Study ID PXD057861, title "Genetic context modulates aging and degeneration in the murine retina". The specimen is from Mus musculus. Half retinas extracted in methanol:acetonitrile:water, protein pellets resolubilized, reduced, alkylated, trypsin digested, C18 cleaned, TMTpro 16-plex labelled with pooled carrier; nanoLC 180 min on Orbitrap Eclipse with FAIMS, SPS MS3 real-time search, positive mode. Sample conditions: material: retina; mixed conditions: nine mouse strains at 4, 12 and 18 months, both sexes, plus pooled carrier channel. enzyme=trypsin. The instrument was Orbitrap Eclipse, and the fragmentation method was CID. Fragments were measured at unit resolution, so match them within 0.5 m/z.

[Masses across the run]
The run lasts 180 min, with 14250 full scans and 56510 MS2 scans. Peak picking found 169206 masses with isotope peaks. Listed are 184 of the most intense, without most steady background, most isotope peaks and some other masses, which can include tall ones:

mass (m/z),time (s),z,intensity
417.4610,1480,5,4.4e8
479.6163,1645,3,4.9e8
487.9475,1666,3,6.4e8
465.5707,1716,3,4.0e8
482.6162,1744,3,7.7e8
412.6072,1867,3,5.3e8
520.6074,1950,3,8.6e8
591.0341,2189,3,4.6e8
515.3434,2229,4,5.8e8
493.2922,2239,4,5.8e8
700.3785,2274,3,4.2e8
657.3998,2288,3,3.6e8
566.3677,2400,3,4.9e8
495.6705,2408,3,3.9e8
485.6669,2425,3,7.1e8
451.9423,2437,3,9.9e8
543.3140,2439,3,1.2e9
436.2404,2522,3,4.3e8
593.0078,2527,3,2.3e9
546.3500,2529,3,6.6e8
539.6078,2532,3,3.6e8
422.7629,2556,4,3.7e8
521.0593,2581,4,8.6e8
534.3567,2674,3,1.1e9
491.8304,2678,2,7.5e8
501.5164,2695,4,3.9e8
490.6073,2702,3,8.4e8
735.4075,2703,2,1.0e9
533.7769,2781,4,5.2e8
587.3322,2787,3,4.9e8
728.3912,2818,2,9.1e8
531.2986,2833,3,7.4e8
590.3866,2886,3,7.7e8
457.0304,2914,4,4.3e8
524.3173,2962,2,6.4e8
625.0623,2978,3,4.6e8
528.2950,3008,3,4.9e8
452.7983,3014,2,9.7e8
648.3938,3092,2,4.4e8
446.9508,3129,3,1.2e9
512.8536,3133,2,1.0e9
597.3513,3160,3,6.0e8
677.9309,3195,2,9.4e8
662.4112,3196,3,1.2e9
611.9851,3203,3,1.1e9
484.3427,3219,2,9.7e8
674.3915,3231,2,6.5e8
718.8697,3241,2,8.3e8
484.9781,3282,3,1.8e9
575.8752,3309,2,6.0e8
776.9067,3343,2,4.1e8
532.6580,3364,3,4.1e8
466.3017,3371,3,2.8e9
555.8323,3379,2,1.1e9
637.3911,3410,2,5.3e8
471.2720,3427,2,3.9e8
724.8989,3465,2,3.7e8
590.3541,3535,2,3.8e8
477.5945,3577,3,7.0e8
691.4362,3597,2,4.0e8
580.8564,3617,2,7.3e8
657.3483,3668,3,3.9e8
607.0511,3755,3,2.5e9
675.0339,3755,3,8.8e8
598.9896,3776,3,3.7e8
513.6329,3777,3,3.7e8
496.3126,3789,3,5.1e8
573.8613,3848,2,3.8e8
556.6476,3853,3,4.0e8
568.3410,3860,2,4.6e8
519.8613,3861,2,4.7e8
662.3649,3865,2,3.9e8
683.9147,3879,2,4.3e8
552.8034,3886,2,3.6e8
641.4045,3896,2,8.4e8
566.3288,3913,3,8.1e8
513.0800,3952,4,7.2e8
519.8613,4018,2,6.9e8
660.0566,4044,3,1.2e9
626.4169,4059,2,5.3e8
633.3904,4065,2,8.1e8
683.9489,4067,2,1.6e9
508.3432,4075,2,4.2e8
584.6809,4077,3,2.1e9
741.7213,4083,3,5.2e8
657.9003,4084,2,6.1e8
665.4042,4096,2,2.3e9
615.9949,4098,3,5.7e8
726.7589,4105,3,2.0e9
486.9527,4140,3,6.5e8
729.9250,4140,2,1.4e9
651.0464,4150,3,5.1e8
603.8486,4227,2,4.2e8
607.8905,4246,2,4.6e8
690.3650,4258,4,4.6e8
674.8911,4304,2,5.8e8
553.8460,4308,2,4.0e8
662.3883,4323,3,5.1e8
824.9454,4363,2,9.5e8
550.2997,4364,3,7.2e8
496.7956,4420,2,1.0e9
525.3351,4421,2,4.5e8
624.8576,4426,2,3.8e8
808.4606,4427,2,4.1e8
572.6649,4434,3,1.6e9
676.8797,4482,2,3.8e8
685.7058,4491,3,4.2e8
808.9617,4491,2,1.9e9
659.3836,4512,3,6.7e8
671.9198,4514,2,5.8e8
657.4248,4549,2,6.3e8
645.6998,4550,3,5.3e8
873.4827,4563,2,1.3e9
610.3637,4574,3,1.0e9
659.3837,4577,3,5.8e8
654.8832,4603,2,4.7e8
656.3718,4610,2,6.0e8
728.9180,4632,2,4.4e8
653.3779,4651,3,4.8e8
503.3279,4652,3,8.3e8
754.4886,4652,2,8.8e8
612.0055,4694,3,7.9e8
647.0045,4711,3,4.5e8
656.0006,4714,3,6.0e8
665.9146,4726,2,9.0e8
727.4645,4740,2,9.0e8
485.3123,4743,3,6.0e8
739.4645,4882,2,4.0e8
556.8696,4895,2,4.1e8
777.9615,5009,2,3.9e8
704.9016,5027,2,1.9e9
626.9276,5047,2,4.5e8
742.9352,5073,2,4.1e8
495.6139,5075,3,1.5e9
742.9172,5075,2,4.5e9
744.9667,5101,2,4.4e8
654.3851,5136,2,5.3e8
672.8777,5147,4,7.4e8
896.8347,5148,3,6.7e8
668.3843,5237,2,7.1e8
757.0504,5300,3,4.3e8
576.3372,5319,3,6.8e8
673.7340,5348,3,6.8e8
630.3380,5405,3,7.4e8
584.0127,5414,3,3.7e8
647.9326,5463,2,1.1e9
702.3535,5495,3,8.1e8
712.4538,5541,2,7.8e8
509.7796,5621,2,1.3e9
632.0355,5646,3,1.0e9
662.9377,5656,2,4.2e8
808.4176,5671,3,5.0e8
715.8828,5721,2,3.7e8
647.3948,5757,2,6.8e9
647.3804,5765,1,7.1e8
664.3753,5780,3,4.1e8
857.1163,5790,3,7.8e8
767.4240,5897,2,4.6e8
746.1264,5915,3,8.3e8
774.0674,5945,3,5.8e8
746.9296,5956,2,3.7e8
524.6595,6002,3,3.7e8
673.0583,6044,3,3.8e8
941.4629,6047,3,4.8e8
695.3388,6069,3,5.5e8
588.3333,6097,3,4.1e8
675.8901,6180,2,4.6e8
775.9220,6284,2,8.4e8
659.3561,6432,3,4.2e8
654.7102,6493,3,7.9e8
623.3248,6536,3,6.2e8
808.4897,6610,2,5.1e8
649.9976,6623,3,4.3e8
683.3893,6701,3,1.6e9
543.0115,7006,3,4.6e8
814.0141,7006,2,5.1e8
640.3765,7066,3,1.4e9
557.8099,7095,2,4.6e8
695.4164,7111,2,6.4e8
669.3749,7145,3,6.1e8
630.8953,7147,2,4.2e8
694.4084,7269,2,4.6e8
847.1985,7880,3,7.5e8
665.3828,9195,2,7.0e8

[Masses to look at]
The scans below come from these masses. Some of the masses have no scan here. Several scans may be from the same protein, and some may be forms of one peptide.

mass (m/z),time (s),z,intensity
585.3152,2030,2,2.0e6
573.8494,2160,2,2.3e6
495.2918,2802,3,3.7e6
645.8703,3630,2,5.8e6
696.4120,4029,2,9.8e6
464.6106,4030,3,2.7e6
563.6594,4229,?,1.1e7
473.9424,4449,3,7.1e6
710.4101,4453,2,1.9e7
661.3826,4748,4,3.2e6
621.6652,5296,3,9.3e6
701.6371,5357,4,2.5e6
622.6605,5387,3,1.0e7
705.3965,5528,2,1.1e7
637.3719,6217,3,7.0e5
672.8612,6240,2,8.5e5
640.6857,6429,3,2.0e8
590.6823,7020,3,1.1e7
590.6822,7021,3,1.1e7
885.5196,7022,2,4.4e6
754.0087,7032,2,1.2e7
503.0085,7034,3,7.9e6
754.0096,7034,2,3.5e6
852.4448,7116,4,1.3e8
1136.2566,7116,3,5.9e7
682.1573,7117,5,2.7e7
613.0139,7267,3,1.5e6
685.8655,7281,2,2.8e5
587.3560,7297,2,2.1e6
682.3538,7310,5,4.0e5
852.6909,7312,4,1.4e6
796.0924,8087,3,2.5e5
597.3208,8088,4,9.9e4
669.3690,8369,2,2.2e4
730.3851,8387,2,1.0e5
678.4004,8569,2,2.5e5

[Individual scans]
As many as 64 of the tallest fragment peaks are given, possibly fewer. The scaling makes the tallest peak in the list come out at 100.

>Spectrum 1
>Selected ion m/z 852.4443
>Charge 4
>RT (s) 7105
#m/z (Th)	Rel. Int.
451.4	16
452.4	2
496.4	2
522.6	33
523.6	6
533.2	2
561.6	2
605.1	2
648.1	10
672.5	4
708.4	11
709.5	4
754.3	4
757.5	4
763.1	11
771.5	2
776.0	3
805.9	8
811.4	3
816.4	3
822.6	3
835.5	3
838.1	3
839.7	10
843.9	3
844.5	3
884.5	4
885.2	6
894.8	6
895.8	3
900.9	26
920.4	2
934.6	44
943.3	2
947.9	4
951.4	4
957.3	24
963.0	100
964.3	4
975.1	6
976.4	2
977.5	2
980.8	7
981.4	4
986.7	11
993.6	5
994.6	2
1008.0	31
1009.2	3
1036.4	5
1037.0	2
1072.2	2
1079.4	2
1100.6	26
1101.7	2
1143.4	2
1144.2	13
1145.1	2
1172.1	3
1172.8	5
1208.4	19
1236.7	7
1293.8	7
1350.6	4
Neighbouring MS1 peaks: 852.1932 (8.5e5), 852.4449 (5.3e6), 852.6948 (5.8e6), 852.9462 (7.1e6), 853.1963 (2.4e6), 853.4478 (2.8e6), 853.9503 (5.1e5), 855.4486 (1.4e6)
Likeliest peptide: [+304.2071]-SGPFGQIFRPDNFVFGQSGAGNNWAK[+304.2071] 99%
Source protein: Tubulin beta-5 chain (Tubb5, P99024) (or a close relative)
Identified fragments: 451.4 (y1), 522.6 (y2), 708.4 (y3), 822.6 (y4), 993.6 (y6), 648.1 (b9²⁺), 884.5 (b13²⁺), 1172.1 (b19²⁺), 452.4 (y1 isotope), 523.6 (y2 isotope), 709.5 (y3 isotope), 994.6 (y6 isotope)

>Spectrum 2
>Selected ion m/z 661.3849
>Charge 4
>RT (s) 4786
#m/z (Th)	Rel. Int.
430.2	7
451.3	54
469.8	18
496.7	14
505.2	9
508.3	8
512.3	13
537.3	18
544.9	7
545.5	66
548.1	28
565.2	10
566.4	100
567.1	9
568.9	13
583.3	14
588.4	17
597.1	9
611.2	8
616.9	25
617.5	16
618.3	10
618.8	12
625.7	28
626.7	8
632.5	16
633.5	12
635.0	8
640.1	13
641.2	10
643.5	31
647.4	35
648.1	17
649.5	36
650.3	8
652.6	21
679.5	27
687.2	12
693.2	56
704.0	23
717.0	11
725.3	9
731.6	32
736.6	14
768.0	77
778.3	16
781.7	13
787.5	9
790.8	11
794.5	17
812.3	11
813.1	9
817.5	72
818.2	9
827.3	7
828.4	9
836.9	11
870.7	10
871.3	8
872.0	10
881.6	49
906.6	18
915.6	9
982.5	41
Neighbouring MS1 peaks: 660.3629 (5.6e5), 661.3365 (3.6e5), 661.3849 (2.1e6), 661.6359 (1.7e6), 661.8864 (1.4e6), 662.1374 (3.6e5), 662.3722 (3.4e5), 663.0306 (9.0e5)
Likeliest peptide: [+304.2071]-EK[+304.2071]DLAQLQVQSDLDK[+304.2071] 99%
Source protein: Rootletin (Crocc, Q8CJ40)
Identified fragments: 451.3 (y1), 566.4 (y2), 679.5 (y3), 794.5 (y4), 881.6 (y5), 618.8 (y8²⁺), 548.1 (b4²⁺), 647.4 (b6²⁺), 704.0 (b7²⁺), 768.0 (b8²⁺), 817.5 (b9²⁺), 982.5 (b12²⁺)

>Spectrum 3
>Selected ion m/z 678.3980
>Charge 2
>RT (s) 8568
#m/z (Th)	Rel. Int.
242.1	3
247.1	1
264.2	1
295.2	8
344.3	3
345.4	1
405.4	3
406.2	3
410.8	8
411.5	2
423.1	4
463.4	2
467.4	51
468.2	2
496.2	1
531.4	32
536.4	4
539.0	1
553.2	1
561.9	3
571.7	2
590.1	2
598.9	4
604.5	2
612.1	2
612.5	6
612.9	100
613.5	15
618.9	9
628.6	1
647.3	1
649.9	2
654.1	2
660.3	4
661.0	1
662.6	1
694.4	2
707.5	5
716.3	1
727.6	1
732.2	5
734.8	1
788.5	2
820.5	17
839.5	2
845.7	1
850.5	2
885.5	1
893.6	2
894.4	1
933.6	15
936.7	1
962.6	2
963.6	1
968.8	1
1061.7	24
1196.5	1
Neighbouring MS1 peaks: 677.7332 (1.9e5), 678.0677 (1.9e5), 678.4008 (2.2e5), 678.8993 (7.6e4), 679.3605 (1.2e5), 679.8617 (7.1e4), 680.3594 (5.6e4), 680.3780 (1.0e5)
Likeliest peptide: [+304.2071]-ASPFLLQYI 99%
Source protein: Phosphoribosyl pyrophosphate synthase-associated protein 2 (Prpsap2, Q8R574) (or a close relative)
Identified fragments: 295.2 (y2), 536.4 (y4), 893.6 (y7), 463.4 (b2), 707.5 (b4), 820.5 (b5), 933.6 (b6), 1061.7 (b7), 405.4 (y3-H2O), 406.2 (y3-NH3), 962.6 (y8-H2O), 894.4 (y7 isotope)

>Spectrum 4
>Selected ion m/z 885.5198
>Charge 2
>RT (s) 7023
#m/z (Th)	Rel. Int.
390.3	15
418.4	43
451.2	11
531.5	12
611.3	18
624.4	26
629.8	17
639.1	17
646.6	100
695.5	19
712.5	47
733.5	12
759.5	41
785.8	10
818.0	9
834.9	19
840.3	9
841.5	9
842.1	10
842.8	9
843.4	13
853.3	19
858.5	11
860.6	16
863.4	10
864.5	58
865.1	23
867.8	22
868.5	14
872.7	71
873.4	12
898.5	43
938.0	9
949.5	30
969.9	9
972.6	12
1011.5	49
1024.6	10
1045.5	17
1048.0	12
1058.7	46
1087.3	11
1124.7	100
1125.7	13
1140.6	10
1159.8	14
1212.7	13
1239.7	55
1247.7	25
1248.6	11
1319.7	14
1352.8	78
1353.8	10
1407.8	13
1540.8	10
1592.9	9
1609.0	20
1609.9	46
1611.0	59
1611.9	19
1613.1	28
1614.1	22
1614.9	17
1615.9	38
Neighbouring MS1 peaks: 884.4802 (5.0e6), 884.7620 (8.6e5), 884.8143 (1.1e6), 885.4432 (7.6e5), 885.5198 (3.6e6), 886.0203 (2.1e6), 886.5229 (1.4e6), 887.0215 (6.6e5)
Likeliest peptide: [+304.2071]-ILDILGETC[+57.0215]K[+304.2071] 99%
Source protein: Scaffold attachment factor B1 (Safb, D3YXK2) (or a close relative)
Identified fragments: 611.3 (y2), 712.5 (y3), 841.5 (y4), 898.5 (y5), 1011.5 (y6), 1124.7 (y7), 1239.7 (y8), 1352.8 (y9), 418.4 (b1), 531.5 (b2), 646.6 (b3), 759.5 (b4), 872.7 (b5), 1058.7 (b7), 1159.8 (b8), 1319.7 (b9), 695.5 (y3-NH3), 390.3 (a1), 1125.7 (y7 isotope), 1353.8 (y9 isotope)

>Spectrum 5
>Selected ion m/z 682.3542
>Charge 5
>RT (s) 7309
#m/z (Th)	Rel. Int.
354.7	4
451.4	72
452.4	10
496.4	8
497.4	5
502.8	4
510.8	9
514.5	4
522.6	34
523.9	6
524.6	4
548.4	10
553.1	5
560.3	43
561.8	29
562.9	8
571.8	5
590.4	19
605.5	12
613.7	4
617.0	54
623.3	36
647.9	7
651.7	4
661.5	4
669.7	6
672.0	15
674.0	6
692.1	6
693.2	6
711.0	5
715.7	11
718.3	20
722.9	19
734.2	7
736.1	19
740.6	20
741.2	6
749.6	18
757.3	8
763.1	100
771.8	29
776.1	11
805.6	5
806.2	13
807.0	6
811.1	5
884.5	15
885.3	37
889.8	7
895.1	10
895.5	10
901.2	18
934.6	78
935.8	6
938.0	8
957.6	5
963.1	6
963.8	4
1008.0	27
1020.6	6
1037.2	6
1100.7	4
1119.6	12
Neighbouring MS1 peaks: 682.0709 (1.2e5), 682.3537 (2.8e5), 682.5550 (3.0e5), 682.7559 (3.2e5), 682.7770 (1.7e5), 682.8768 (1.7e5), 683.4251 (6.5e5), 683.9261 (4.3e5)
Compared with scan 1, the neutral mass is about 0.99 Da heavier. Shared peaks include scan 1's b9²⁺, y1 and y2.
Likeliest peptide: [+304.2071]-SGPFGQIFRPDN[+0.9840]FVFGQSGAGNNWAK[+304.2071] 85% or [+304.2071]-SGPFGQIFRPDNFVFGQSGAGNN[+0.9840]WAK[+304.2071] 5% or [+304.2071]-SGPFGQIFRPDNFVFGQSGAGN[+0.9840]NWAK[+304.2071] 5%
Source protein: Tubulin beta-5 chain (Tubb5, P99024) (or a close relative)
Identified fragments, taking the likeliest candidate: 451.4 (y1), 522.6 (y2), 647.9 (b9²⁺), 885.3 (b13²⁺), 934.6 (b14²⁺), 1008.0 (b15²⁺), 1100.7 (b17²⁺), 452.4 (y1 isotope)

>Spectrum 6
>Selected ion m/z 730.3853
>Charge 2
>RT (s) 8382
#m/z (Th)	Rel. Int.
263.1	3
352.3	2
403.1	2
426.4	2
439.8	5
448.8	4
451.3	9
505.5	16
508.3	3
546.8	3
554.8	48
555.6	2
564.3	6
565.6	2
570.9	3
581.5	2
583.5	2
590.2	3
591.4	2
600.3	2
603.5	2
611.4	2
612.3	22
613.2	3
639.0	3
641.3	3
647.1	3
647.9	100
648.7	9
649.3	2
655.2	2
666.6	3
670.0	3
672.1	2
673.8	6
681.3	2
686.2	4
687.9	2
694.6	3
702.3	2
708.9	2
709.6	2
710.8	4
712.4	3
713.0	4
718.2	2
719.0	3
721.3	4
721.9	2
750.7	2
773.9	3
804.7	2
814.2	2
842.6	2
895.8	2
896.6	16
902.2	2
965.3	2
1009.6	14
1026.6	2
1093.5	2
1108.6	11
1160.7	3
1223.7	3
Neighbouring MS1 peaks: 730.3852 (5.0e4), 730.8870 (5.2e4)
Likeliest peptide: [+304.2071]-EFESVLVDAF 90%
Source protein: Regulation of nuclear pre-mRNA domain-containing protein 1B (Rprd1b, Q9CSU0)
Identified fragments: 352.3 (y3), 451.3 (y4), 1026.6 (y9), 581.5 (b2), 896.6 (b5), 1009.6 (b6), 1108.6 (b7), 1223.7 (b8)

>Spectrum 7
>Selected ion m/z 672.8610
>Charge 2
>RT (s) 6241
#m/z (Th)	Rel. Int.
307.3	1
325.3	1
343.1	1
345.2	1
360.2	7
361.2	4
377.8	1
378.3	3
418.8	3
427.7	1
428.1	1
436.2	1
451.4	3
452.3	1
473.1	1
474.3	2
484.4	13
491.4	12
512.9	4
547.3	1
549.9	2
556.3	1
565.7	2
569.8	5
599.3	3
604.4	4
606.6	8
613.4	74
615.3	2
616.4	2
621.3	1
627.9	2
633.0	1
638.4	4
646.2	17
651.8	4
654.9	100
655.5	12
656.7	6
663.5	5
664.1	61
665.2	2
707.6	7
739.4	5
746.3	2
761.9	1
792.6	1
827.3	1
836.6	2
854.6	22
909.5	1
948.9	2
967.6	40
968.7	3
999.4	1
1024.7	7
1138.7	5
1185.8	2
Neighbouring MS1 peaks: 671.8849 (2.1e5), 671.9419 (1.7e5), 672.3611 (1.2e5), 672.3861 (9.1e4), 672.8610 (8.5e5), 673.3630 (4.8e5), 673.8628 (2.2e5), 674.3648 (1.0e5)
Likeliest peptide: [+304.2071]-MAVTFIGNST 99%
Source protein: Tubulin beta-5 chain (Tubb5, P99024)
Identified fragments: 378.3 (y4), 491.4 (y5), 638.4 (y6), 739.4 (y7), 606.6 (b3), 707.6 (b4), 854.6 (b5), 967.6 (b6), 1024.7 (b7), 1138.7 (b8), 360.2 (y4-H2O), 474.3 (y5-NH3), 664.1 (prec-H2O²⁺), 968.7 (b6 isotope)

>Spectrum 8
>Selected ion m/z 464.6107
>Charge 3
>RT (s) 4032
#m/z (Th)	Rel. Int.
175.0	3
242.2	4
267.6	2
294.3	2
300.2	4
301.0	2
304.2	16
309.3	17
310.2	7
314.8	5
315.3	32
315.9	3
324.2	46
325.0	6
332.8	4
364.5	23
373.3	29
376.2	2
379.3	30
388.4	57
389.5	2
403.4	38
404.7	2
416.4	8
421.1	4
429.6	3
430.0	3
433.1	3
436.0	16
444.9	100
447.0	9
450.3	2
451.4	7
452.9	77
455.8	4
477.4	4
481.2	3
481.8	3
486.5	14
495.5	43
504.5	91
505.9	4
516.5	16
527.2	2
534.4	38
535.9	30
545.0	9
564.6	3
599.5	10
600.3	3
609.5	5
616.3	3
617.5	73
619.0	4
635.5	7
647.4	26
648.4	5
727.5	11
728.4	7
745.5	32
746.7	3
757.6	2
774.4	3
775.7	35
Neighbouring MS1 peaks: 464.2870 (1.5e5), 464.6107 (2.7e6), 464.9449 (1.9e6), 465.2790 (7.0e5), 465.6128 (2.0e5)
Likeliest peptide: [+304.2071]-AGTLQLTVER 99%
Source protein: Rootletin (Crocc, Q8CJ40)
Identified fragments: 304.2 (y2), 403.4 (y3), 504.5 (y4), 617.5 (y5), 309.3 (y5²⁺), 745.5 (y6), 373.3 (y6²⁺), 430.0 (y7²⁺), 534.4 (b3), 647.4 (b4), 775.7 (b5), 388.4 (b5²⁺), 444.9 (b6²⁺), 495.5 (b7²⁺), 545.0 (b8²⁺), 609.5 (b9²⁺), 599.5 (y5-H2O), 364.5 (y6-H2O²⁺), 516.5 (b3-H2O), 379.3 (b5-H2O²⁺), 436.0 (b6-H2O²⁺), 535.9 (b8-H2O²⁺), 486.5 (b7-H2O²⁺ or y4-H2O), 600.3 (y5-H2O isotope), 648.4 (b4 isotope), 746.7 (y6 isotope)

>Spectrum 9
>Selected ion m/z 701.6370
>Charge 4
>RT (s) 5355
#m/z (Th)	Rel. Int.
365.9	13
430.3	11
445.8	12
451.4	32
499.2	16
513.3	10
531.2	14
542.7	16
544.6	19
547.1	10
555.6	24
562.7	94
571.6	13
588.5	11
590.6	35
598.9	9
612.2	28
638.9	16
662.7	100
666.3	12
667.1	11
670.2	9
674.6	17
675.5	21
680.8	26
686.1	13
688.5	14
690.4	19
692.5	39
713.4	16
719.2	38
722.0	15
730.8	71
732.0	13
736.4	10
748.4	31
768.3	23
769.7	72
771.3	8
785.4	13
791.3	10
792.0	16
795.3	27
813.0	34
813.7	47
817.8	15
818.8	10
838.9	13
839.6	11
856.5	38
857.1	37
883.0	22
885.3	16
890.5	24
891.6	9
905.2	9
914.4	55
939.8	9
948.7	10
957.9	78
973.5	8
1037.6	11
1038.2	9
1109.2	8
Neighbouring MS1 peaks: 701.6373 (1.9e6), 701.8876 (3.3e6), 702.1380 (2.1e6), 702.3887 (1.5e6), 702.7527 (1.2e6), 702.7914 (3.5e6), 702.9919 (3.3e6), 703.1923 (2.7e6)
Likeliest peptide: [+304.2071]-GLSPAC[+57.0215]SDSSTLTLIHSALHK[+304.2071] 99%
Source protein: Rootletin (Crocc, Q8CJ40)
Identified fragments: 451.4 (y1), 588.5 (y2), 499.2 (y6²⁺), 612.2 (y8²⁺), 662.7 (y9²⁺), 719.2 (y10²⁺), 769.7 (y11²⁺), 813.0 (y12²⁺), 542.7 (y12³⁺), 856.5 (y13²⁺), 914.4 (y14²⁺), 957.9 (y15²⁺), 1037.6 (y16²⁺), 692.5 (y16³⁺), 748.4 (y18³⁺), 562.7 (b3), 730.8 (b5), 890.5 (b6), 973.5 (b16²⁺), 732.0 (b5 isotope), 891.6 (b6 isotope)

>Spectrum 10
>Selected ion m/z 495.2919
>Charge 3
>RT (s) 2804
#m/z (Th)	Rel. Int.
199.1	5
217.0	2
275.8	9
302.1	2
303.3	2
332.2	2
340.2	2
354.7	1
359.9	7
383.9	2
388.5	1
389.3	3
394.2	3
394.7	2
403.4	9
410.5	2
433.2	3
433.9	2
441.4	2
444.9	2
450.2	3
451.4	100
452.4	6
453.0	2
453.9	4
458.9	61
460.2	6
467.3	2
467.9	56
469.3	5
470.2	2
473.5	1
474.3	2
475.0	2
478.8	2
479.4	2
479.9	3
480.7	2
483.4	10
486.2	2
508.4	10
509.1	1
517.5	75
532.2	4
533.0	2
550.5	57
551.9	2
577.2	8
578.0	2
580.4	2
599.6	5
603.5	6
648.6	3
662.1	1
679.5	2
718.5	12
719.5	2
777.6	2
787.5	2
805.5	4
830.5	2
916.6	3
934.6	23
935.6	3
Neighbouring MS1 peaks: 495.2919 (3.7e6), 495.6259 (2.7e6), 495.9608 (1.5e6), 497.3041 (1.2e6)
Likeliest peptide: [+304.2071]-QVADSEVK[+304.2071] 99%
Source protein: Rootletin (Crocc, Q8CJ40)
Identified fragments: 451.4 (y1), 550.5 (y2), 275.8 (y2²⁺), 679.5 (y3), 383.9 (y4²⁺), 441.4 (y5²⁺), 603.5 (b3), 718.5 (b4), 359.9 (b4²⁺), 805.5 (b5), 403.4 (b5²⁺), 934.6 (b6), 467.9 (b6²⁺), 517.5 (b7²⁺), 787.5 (b5-H2O), 916.6 (b6-H2O), 458.9 (b6-H2O²⁺), 508.4 (b7-H2O²⁺), 452.4 (y1 isotope), 719.5 (b4 isotope)

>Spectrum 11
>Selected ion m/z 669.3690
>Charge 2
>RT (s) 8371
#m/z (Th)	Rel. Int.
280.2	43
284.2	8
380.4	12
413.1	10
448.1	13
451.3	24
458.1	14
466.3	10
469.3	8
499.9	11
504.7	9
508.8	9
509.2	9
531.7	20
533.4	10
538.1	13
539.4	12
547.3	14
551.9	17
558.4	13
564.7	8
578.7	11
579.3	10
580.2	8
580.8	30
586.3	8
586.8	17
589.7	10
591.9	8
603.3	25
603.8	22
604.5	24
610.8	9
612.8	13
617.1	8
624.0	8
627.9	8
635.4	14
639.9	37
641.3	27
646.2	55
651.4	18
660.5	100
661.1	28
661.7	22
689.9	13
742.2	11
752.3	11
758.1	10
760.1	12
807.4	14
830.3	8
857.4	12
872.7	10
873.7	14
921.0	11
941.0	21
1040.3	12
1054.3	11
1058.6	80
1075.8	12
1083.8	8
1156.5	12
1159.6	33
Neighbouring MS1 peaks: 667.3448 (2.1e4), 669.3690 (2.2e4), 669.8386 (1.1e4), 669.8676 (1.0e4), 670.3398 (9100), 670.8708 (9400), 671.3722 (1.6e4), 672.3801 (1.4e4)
Compared with scan 4, this peptide measures about 432.30 Da lighter. Shared peaks include that scan's b3, b5, b7 and b8. Shifted by that mass: scan 4's y3 to 280.2 (y2 here), y5 to 466.3 (y4 here), y6 to 579.3 (y5 here), y8 to 807.4 (y7 here).
Likeliest peptide: [+304.2071]-ILDILGETC[+57.0215] 98%
Source protein: Scaffold attachment factor B1 (Safb, D3YXK2) (or a close relative)
Identified fragments: 280.2 (y2), 466.3 (y4), 579.3 (y5), 807.4 (y7), 646.2 (b3), 872.7 (b5), 1058.6 (b7), 1159.6 (b8), 448.1 (y4-H2O), 660.5 (prec-H2O²⁺)

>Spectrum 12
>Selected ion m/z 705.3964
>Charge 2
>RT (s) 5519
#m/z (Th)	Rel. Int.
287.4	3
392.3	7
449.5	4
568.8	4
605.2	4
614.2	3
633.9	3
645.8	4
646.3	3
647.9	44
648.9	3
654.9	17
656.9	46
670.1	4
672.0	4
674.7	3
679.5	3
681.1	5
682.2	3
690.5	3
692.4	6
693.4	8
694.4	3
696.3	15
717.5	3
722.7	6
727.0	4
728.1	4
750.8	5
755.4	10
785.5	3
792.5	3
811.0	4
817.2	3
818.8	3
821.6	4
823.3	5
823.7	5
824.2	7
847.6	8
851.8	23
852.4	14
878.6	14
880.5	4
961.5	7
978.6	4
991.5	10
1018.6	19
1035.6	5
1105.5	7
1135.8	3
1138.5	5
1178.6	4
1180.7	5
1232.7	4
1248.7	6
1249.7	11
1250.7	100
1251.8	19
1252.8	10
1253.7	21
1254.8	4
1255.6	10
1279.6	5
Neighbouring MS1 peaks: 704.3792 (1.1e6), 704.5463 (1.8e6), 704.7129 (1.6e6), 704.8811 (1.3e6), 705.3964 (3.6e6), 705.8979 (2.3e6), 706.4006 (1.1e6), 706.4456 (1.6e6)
Likeliest peptide: [+304.2071]-SGPFGQIFRP 50% or [+304.2071]-SGPFGQLFRP 50%
Source protein: Tubulin beta-5 chain (Tubb5, P99024) (or a close relative)
Identified fragments, taking the likeliest candidate: 717.5 (y6), 961.5 (y8), 1018.6 (y9), 392.3 (b1), 693.4 (b4), 878.6 (b6), 991.5 (b7), 1138.5 (b8), 647.9 (b9²⁺), 696.3 (prec-H2O²⁺), 694.4 (b4 isotope)

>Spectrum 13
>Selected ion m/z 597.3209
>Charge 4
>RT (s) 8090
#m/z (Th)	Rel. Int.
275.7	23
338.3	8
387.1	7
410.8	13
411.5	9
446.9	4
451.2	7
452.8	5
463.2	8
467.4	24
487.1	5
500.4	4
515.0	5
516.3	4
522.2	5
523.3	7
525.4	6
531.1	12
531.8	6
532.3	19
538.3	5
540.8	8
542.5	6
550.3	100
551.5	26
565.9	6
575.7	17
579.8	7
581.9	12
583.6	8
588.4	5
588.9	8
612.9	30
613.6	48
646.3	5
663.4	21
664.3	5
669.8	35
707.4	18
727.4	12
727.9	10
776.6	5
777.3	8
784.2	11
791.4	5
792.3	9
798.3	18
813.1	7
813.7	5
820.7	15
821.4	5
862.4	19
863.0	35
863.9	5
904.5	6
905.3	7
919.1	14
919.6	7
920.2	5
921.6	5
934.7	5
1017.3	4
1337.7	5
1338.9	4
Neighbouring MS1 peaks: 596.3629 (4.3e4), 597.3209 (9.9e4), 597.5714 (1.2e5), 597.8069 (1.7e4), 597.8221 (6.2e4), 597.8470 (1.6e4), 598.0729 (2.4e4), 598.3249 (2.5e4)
Relative to scan 3, the neutral mass is about 1030.47 Da heavier. Shared peaks include scan 3's b2, b4 and b5.
Likeliest peptide: [+304.2071]-ASPFLLQYIQEEIPDYR 99%
Source protein: Phosphoribosyl pyrophosphate synthase-associated protein 2 (Prpsap2, Q8R574)
Identified fragments: 338.3 (y2), 550.3 (y4), 275.7 (y4²⁺), 663.4 (y5), 792.3 (y6), 921.6 (y7), 525.4 (y8²⁺), 581.9 (y9²⁺), 727.4 (y11²⁺), 784.2 (y12²⁺), 463.2 (b2), 707.4 (b4), 820.7 (b5), 410.8 (b5²⁺), 467.4 (b6²⁺), 612.9 (b8²⁺), 1337.7 (b9), 669.8 (b9²⁺), 798.3 (b11²⁺), 862.4 (b12²⁺), 919.1 (b13²⁺), 646.3 (y5-NH3), 516.3 (y8-H2O²⁺), 532.3 (y4-H2O or a3), 551.5 (y4 isotope), 664.3 (y5 isotope)

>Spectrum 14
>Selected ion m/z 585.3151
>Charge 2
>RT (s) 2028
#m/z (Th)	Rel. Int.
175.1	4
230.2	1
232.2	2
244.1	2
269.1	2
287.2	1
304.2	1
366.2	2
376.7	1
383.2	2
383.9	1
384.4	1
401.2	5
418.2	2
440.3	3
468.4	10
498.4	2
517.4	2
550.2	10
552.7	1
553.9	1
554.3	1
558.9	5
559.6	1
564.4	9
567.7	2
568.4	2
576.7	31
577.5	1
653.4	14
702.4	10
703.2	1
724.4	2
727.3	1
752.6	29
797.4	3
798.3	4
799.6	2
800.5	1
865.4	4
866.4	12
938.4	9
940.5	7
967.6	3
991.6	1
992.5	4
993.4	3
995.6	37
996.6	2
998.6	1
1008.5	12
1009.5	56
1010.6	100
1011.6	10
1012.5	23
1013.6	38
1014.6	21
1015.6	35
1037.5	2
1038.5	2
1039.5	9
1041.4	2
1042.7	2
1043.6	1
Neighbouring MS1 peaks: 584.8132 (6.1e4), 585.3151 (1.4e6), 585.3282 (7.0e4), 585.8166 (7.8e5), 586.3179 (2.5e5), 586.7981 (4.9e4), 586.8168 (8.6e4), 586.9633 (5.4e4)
Likeliest peptide: [+304.2071]-YNAVNER 90%
Source protein: Rootletin (Crocc, Q8CJ40)
Identified fragments: 175.1 (y1), 702.4 (y6), 468.4 (b1), 653.4 (b3), 752.6 (b4), 866.4 (b5), 995.6 (b6), 401.2 (y3-NH3), 564.4 (b2-H2O), 440.3 (a1), 967.6 (a6), 576.7 (prec-H2O²⁺), 703.2 (y6 isotope), 996.6 (b6 isotope)

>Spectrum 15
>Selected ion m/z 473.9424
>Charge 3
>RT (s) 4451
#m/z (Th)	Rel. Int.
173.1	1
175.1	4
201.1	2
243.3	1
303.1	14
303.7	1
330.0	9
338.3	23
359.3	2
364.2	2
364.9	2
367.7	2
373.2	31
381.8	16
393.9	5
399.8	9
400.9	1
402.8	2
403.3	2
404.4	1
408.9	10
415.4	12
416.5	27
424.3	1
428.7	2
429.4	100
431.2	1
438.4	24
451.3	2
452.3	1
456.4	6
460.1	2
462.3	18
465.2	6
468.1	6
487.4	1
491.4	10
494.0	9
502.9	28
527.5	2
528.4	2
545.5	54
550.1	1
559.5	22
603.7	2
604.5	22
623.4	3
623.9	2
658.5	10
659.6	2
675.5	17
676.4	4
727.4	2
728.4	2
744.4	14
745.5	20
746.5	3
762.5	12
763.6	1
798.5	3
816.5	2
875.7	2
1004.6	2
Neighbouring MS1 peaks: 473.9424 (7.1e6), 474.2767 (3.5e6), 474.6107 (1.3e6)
Likeliest peptide: [+304.2071]-GELASLELQR 99%
Source protein: Rootletin (Crocc, Q8CJ40)
Identified fragments: 175.1 (y1), 416.5 (y3), 545.5 (y4), 658.5 (y5), 330.0 (y5²⁺), 745.5 (y6), 373.2 (y6²⁺), 816.5 (y7), 408.9 (y7²⁺), 491.4 (b2), 604.5 (b3), 675.5 (b4), 338.3 (b4²⁺), 762.5 (b5), 381.8 (b5²⁺), 438.4 (b6²⁺), 502.9 (b7²⁺), 559.5 (b8²⁺), 623.4 (b9²⁺), 798.5 (y7-H2O), 399.8 (y7-H2O²⁺), 456.4 (y8-H2O²⁺), 744.4 (b5-H2O), 429.4 (b6-H2O²⁺), 494.0 (b7-H2O²⁺), 303.1 (b3²⁺ or y2), 468.1 (prec-H2O³⁺), 659.6 (y5 isotope), 676.4 (b4 isotope), 746.5 (y6 isotope), 763.6 (b5 isotope)

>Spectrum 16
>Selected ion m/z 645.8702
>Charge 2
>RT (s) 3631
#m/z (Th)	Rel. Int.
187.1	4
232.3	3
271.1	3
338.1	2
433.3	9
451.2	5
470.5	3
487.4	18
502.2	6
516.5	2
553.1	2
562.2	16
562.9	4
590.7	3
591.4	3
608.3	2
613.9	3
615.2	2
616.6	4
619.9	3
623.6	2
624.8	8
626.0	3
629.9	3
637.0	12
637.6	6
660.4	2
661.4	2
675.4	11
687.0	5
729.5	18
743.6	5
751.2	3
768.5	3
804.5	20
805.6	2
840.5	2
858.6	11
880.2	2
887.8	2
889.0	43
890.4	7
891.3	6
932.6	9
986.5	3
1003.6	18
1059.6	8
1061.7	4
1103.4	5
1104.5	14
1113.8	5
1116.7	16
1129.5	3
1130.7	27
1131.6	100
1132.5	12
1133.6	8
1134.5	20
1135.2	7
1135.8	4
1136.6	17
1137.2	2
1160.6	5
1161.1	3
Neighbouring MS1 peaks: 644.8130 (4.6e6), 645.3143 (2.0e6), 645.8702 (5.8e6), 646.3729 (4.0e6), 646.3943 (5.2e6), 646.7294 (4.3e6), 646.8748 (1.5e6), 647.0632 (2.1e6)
Likeliest peptide: [+304.2071]-QELEQALR 99%
Source protein: Rootletin (Crocc, Q8CJ40)
Identified fragments: 487.4 (y4), 729.5 (y6), 858.6 (y7), 433.3 (b1), 562.2 (b2), 675.4 (b3), 804.5 (b4), 932.6 (b5), 1003.6 (b6), 1116.7 (b7), 840.5 (y7-H2O), 986.5 (b6-NH3), 637.0 (prec-H2O²⁺), 805.6 (b4 isotope)

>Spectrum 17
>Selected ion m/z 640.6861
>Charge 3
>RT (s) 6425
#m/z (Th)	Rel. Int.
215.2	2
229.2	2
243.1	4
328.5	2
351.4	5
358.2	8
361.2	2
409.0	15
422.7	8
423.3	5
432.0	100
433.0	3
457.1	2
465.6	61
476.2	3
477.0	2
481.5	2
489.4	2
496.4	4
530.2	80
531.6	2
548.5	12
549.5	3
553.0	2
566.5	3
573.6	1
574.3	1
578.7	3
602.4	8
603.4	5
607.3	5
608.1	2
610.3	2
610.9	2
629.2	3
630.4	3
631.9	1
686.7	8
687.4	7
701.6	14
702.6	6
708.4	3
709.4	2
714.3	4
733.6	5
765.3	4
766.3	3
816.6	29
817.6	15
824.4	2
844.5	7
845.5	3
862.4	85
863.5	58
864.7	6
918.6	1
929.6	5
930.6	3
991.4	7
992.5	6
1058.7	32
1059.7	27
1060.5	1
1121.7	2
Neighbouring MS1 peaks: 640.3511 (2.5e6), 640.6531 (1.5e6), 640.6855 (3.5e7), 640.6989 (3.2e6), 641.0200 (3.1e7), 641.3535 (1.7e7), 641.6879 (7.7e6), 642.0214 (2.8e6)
Likeliest peptide: [+304.2071]-AILVDLEPGTMDSVR 99%
Source protein: Tubulin beta-5 chain (Tubb5, P99024) (or a close relative)
Identified fragments: 476.2 (y4), 607.3 (y5), 708.4 (y6), 765.3 (y7), 862.4 (y8), 432.0 (y8²⁺), 991.4 (y9), 496.4 (y9²⁺), 553.0 (y10²⁺), 602.4 (b3), 701.6 (b4), 816.6 (b5), 409.0 (b5²⁺), 929.6 (b6), 465.6 (b6²⁺), 1058.7 (b7), 530.2 (b7²⁺), 702.6 (b4 isotope), 709.4 (y6 isotope), 817.6 (b5 isotope), 863.5 (y8 isotope), 930.6 (b6 isotope), 1059.7 (b7 isotope)

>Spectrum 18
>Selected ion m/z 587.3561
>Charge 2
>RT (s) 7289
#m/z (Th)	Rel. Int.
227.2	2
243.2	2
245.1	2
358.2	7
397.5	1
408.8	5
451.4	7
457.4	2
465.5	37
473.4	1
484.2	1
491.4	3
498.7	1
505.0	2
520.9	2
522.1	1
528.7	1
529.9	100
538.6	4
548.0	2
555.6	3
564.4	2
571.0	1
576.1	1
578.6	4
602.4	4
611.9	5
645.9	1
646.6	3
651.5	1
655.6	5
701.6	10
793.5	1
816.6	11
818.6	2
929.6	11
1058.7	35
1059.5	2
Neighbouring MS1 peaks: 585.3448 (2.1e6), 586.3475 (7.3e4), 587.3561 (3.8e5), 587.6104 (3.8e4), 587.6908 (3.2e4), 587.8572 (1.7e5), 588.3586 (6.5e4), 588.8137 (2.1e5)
Relative to scan 17, this peptide measures about 746.34 Da lighter. The peaks in common include that scan's b3, b4, b5, b6 and b7.
Likeliest peptide: [+304.2071]-AILVDLEP 99%
Source protein: Tubulin beta-5 chain (Tubb5, P99024) (or a close relative)
Identified fragments: 358.2 (y3), 602.4 (b3), 701.6 (b4), 816.6 (b5), 929.6 (b6), 1058.7 (b7), 227.2 (y2-H2O), 578.6 (prec-H2O²⁺)

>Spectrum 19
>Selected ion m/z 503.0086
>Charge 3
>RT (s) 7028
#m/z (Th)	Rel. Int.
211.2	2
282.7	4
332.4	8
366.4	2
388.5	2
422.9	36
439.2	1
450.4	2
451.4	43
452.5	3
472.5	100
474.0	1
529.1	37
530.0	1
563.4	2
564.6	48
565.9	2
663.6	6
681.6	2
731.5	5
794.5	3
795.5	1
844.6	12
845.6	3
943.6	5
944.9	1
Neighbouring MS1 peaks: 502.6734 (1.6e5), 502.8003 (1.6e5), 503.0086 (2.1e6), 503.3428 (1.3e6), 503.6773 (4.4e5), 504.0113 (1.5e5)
Likeliest peptide: [+304.2071]-VVDLLVIK[+304.2071] 85%
Source protein: NADH dehydrogenase [ubiquinone] 1 alpha subcomplex subunit 6 (Ndufa6, Q9CQZ5)
Identified fragments: 451.4 (y1), 564.6 (y2), 282.7 (y2²⁺), 663.6 (y3), 332.4 (y3²⁺), 731.5 (b4), 844.6 (b5), 422.9 (b5²⁺), 943.6 (b6), 472.5 (b6²⁺), 529.1 (b7²⁺), 452.5 (y1 isotope), 845.6 (b5 isotope)

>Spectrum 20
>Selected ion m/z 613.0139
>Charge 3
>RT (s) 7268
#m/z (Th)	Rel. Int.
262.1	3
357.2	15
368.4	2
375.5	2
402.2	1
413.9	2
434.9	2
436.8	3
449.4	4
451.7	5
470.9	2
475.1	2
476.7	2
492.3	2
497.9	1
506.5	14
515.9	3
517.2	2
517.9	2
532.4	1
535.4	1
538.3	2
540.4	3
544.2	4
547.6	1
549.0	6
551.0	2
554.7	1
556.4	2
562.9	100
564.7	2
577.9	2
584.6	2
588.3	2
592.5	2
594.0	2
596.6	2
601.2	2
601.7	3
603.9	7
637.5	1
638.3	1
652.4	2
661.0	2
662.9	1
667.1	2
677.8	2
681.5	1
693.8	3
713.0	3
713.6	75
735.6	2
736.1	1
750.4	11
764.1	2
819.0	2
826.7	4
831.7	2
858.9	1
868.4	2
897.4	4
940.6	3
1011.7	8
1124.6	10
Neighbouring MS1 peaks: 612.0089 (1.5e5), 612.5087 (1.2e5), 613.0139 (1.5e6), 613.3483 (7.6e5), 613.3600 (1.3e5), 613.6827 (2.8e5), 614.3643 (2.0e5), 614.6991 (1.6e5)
Likeliest peptide: [+304.2071]-IQGFFNIPVDNLR 99%
Source protein: Phosphoribosyl pyrophosphate synthase-associated protein 2 (Prpsap2, Q8R574)
Identified fragments: 517.2 (y4), 713.6 (y6), 357.2 (y6²⁺), 413.9 (y7²⁺), 940.6 (y8), 544.2 (y9²⁺), 750.4 (b4), 897.4 (b5), 1011.7 (b6), 506.5 (b6²⁺), 1124.6 (b7), 562.9 (b7²⁺)

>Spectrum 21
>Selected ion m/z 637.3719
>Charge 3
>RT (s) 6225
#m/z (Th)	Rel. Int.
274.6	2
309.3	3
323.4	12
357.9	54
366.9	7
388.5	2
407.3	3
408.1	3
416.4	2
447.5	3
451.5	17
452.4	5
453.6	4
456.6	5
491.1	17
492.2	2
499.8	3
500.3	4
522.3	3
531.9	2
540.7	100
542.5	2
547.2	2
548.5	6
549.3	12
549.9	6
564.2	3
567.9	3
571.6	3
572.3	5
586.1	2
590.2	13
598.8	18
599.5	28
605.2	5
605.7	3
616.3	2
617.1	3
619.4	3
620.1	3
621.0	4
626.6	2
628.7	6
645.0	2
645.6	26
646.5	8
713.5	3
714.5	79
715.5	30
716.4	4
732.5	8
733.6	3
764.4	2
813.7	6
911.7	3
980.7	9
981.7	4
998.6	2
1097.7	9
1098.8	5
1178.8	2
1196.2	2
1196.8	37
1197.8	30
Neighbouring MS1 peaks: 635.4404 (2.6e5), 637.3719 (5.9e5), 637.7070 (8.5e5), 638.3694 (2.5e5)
Likeliest peptide: [+304.2071]-IMNTFSVVPS[-18.0106]PK[+304.2071] 90%
Source protein: Tubulin beta-5 chain (Tubb5, P99024) (or a close relative)
Identified fragments: 451.5 (y1), 548.5 (y2), 309.3 (y3²⁺), 714.5 (y4), 357.9 (y4²⁺), 813.7 (y5), 407.3 (y5²⁺), 764.4 (b4), 911.7 (b5), 998.6 (b6), 1097.7 (b7), 1196.8 (b8), 598.8 (b8²⁺), 645.6 (b3-H2O), 980.7 (b6-H2O), 491.1 (b6-H2O²⁺), 540.7 (b7-H2O²⁺), 1178.8 (b8-H2O), 590.2 (b8-H2O²⁺), 549.3 (b7²⁺ or b2), 452.4 (y1 isotope), 715.5 (y4 isotope), 1098.8 (b7 isotope), 1197.8 (b8 isotope)

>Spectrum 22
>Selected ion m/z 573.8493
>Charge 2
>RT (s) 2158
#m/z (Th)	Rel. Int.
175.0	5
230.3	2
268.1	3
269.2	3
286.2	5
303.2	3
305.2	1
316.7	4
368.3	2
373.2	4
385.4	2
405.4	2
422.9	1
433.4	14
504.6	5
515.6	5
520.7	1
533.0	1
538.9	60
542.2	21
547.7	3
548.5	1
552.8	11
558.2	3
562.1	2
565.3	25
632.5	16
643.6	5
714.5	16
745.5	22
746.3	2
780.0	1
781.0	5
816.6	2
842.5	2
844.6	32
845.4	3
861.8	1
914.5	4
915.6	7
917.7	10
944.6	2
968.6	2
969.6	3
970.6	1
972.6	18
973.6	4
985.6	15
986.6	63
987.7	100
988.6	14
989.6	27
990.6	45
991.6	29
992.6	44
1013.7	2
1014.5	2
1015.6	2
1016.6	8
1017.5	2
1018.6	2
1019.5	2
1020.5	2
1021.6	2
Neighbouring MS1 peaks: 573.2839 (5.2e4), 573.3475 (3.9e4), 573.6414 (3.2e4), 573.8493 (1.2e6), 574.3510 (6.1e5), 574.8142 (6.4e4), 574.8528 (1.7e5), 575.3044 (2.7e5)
Likeliest peptide: [+304.2071]-QAQLVQR 99%
Source protein: Rootletin (Crocc, Q8CJ40)
Identified fragments: 175.0 (y1), 303.2 (y2), 515.6 (y4), 643.6 (y5), 714.5 (y6), 433.4 (b1), 504.6 (b2), 632.5 (b3), 745.5 (b4), 844.6 (b5), 972.6 (b6), 286.2 (y2-NH3), 816.6 (a5), 565.3 (prec-H2O²⁺), 746.3 (b4 isotope), 845.4 (b5 isotope), 973.6 (b6 isotope)

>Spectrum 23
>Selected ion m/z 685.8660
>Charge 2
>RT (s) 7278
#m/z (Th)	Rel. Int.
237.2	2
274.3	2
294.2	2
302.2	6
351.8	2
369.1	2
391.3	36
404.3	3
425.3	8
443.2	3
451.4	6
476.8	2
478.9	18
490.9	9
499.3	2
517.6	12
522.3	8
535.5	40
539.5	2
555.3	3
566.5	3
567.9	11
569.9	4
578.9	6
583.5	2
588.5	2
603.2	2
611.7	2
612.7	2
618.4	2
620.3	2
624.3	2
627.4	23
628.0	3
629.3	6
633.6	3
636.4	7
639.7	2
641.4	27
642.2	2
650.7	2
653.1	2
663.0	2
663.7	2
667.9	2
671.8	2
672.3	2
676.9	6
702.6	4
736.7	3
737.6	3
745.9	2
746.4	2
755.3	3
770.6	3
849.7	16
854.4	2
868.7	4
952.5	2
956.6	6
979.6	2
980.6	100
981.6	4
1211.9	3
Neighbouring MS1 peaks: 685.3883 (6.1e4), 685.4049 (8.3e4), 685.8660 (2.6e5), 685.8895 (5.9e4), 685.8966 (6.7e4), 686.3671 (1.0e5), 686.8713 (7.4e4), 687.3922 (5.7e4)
Likeliest peptide: [+304.2071]-LHFFMPGFA 99%
Source protein: Tubulin beta-5 chain (Tubb5, P99024) (or a close relative)
Identified fragments: 237.2 (y2), 294.2 (y3), 391.3 (y4), 522.3 (y5), 555.3 (b2), 702.6 (b3), 849.7 (b4), 980.6 (b5), 490.9 (b5²⁺), 567.9 (b7²⁺), 641.4 (b8²⁺), 676.9 (prec-H2O²⁺), 981.6 (b5 isotope)

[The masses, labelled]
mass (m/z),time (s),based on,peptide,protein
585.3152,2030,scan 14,[+304.2071]-YNAVNER,Crocc
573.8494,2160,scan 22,[+304.2071]-QAQLVQR,Crocc
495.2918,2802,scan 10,[+304.2071]-QVADSEVK[+304.2071],Crocc
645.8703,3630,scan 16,[+304.2071]-QELEQALR,Crocc
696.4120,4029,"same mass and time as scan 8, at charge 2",[+304.2071]-AGTLQLTVER,Crocc
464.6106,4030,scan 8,[+304.2071]-AGTLQLTVER,Crocc
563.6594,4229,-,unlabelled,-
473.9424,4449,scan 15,[+304.2071]-GELASLELQR,Crocc
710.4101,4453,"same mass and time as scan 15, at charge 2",[+304.2071]-GELASLELQR,Crocc
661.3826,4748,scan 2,[+304.2071]-EK[+304.2071]DLAQLQVQSDLDK[+304.2071],Crocc
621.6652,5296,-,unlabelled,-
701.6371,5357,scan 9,[+304.2071]-GLSPAC[+57.0215]SDSSTLTLIHSALHK[+304.2071],Crocc
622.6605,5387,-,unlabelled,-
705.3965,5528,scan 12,[+304.2071]-SGPFGQIFRP (I or L uncertain),Tubb5 (or a close relative)
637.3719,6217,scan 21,[+304.2071]-IMNTFSVVPS[-18.0106]PK[+304.2071],Tubb5 (or a close relative)
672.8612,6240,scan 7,[+304.2071]-MAVTFIGNST,Tubb5
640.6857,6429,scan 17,[+304.2071]-AILVDLEPGTMDSVR,Tubb5 (or a close relative)
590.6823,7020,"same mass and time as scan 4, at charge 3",[+304.2071]-ILDILGETC[+57.0215]K[+304.2071],Safb (or a close relative)
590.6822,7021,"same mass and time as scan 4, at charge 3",[+304.2071]-ILDILGETC[+57.0215]K[+304.2071],Safb (or a close relative)
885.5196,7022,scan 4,[+304.2071]-ILDILGETC[+57.0215]K[+304.2071],Safb (or a close relative)
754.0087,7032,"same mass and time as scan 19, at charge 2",[+304.2071]-VVDLLVIK[+304.2071],Ndufa6
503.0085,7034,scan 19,[+304.2071]-VVDLLVIK[+304.2071],Ndufa6
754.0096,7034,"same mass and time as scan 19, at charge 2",[+304.2071]-VVDLLVIK[+304.2071],Ndufa6
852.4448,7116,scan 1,[+304.2071]-SGPFGQIFRPDNFVFGQSGAGNNWAK[+304.2071],Tubb5 (or a close relative)
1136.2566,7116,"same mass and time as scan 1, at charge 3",[+304.2071]-SGPFGQIFRPDNFVFGQSGAGNNWAK[+304.2071],Tubb5 (or a close relative)
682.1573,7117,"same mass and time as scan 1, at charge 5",[+304.2071]-SGPFGQIFRPDNFVFGQSGAGNNWAK[+304.2071],Tubb5 (or a close relative)
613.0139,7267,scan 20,[+304.2071]-IQGFFNIPVDNLR,Prpsap2
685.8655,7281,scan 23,[+304.2071]-LHFFMPGFA,Tubb5 (or a close relative)
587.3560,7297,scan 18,[+304.2071]-AILVDLEP,Tubb5 (or a close relative)
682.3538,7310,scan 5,[+304.2071]-SGPFGQIFRPDN[+0.9840]FVFGQSGAGNNWAK[+304.2071] (site uncertain),Tubb5 (or a close relative)
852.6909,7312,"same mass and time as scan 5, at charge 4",[+304.2071]-SGPFGQIFRPDN[+0.9840]FVFGQSGAGNNWAK[+304.2071] (site uncertain),Tubb5 (or a close relative)
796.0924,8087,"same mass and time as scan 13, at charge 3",[+304.2071]-ASPFLLQYIQEEIPDYR,Prpsap2
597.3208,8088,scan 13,[+304.2071]-ASPFLLQYIQEEIPDYR,Prpsap2
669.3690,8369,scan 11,[+304.2071]-ILDILGETC[+57.0215],Safb (or a close relative)
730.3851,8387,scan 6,[+304.2071]-EFESVLVDAF,Rprd1b
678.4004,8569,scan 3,[+304.2071]-ASPFLLQYI,Prpsap2 (or a close relative)

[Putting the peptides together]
- Scans 1, 5, 7, 12, 17, 18, 21 and 23: 7 peptides of Tubulin beta-5 chain (Tubb5, P99024). These scans cover residues 63-103, 163-174, 263-271 and 363-372 of its 444 residues. 6 of the peptides could also come from a close relative.
- Scans 2, 8, 9, 10, 14, 15, 16 and 22: 8 peptides of Rootletin (Crocc, Q8CJ40). These scans cover residues 113-119, 171-177, 380-394, 511-531, 849-856, 1685-1702 and 1789-1798 of its 2009 residues.
- Scans 3, 13 and 20: 3 peptides of Phosphoribosyl pyrophosphate synthase-associated protein 2 (Prpsap2, Q8R574). These scans cover residues 152-181 of its 369 residues. 1 of the peptides could also come from a close relative.
- Scans 4 and 11: 2 peptides of Scaffold attachment factor B1 (Safb, D3YXK2). These scans cover residues 217-226 of its 937 residues. Each could also come from a close relative.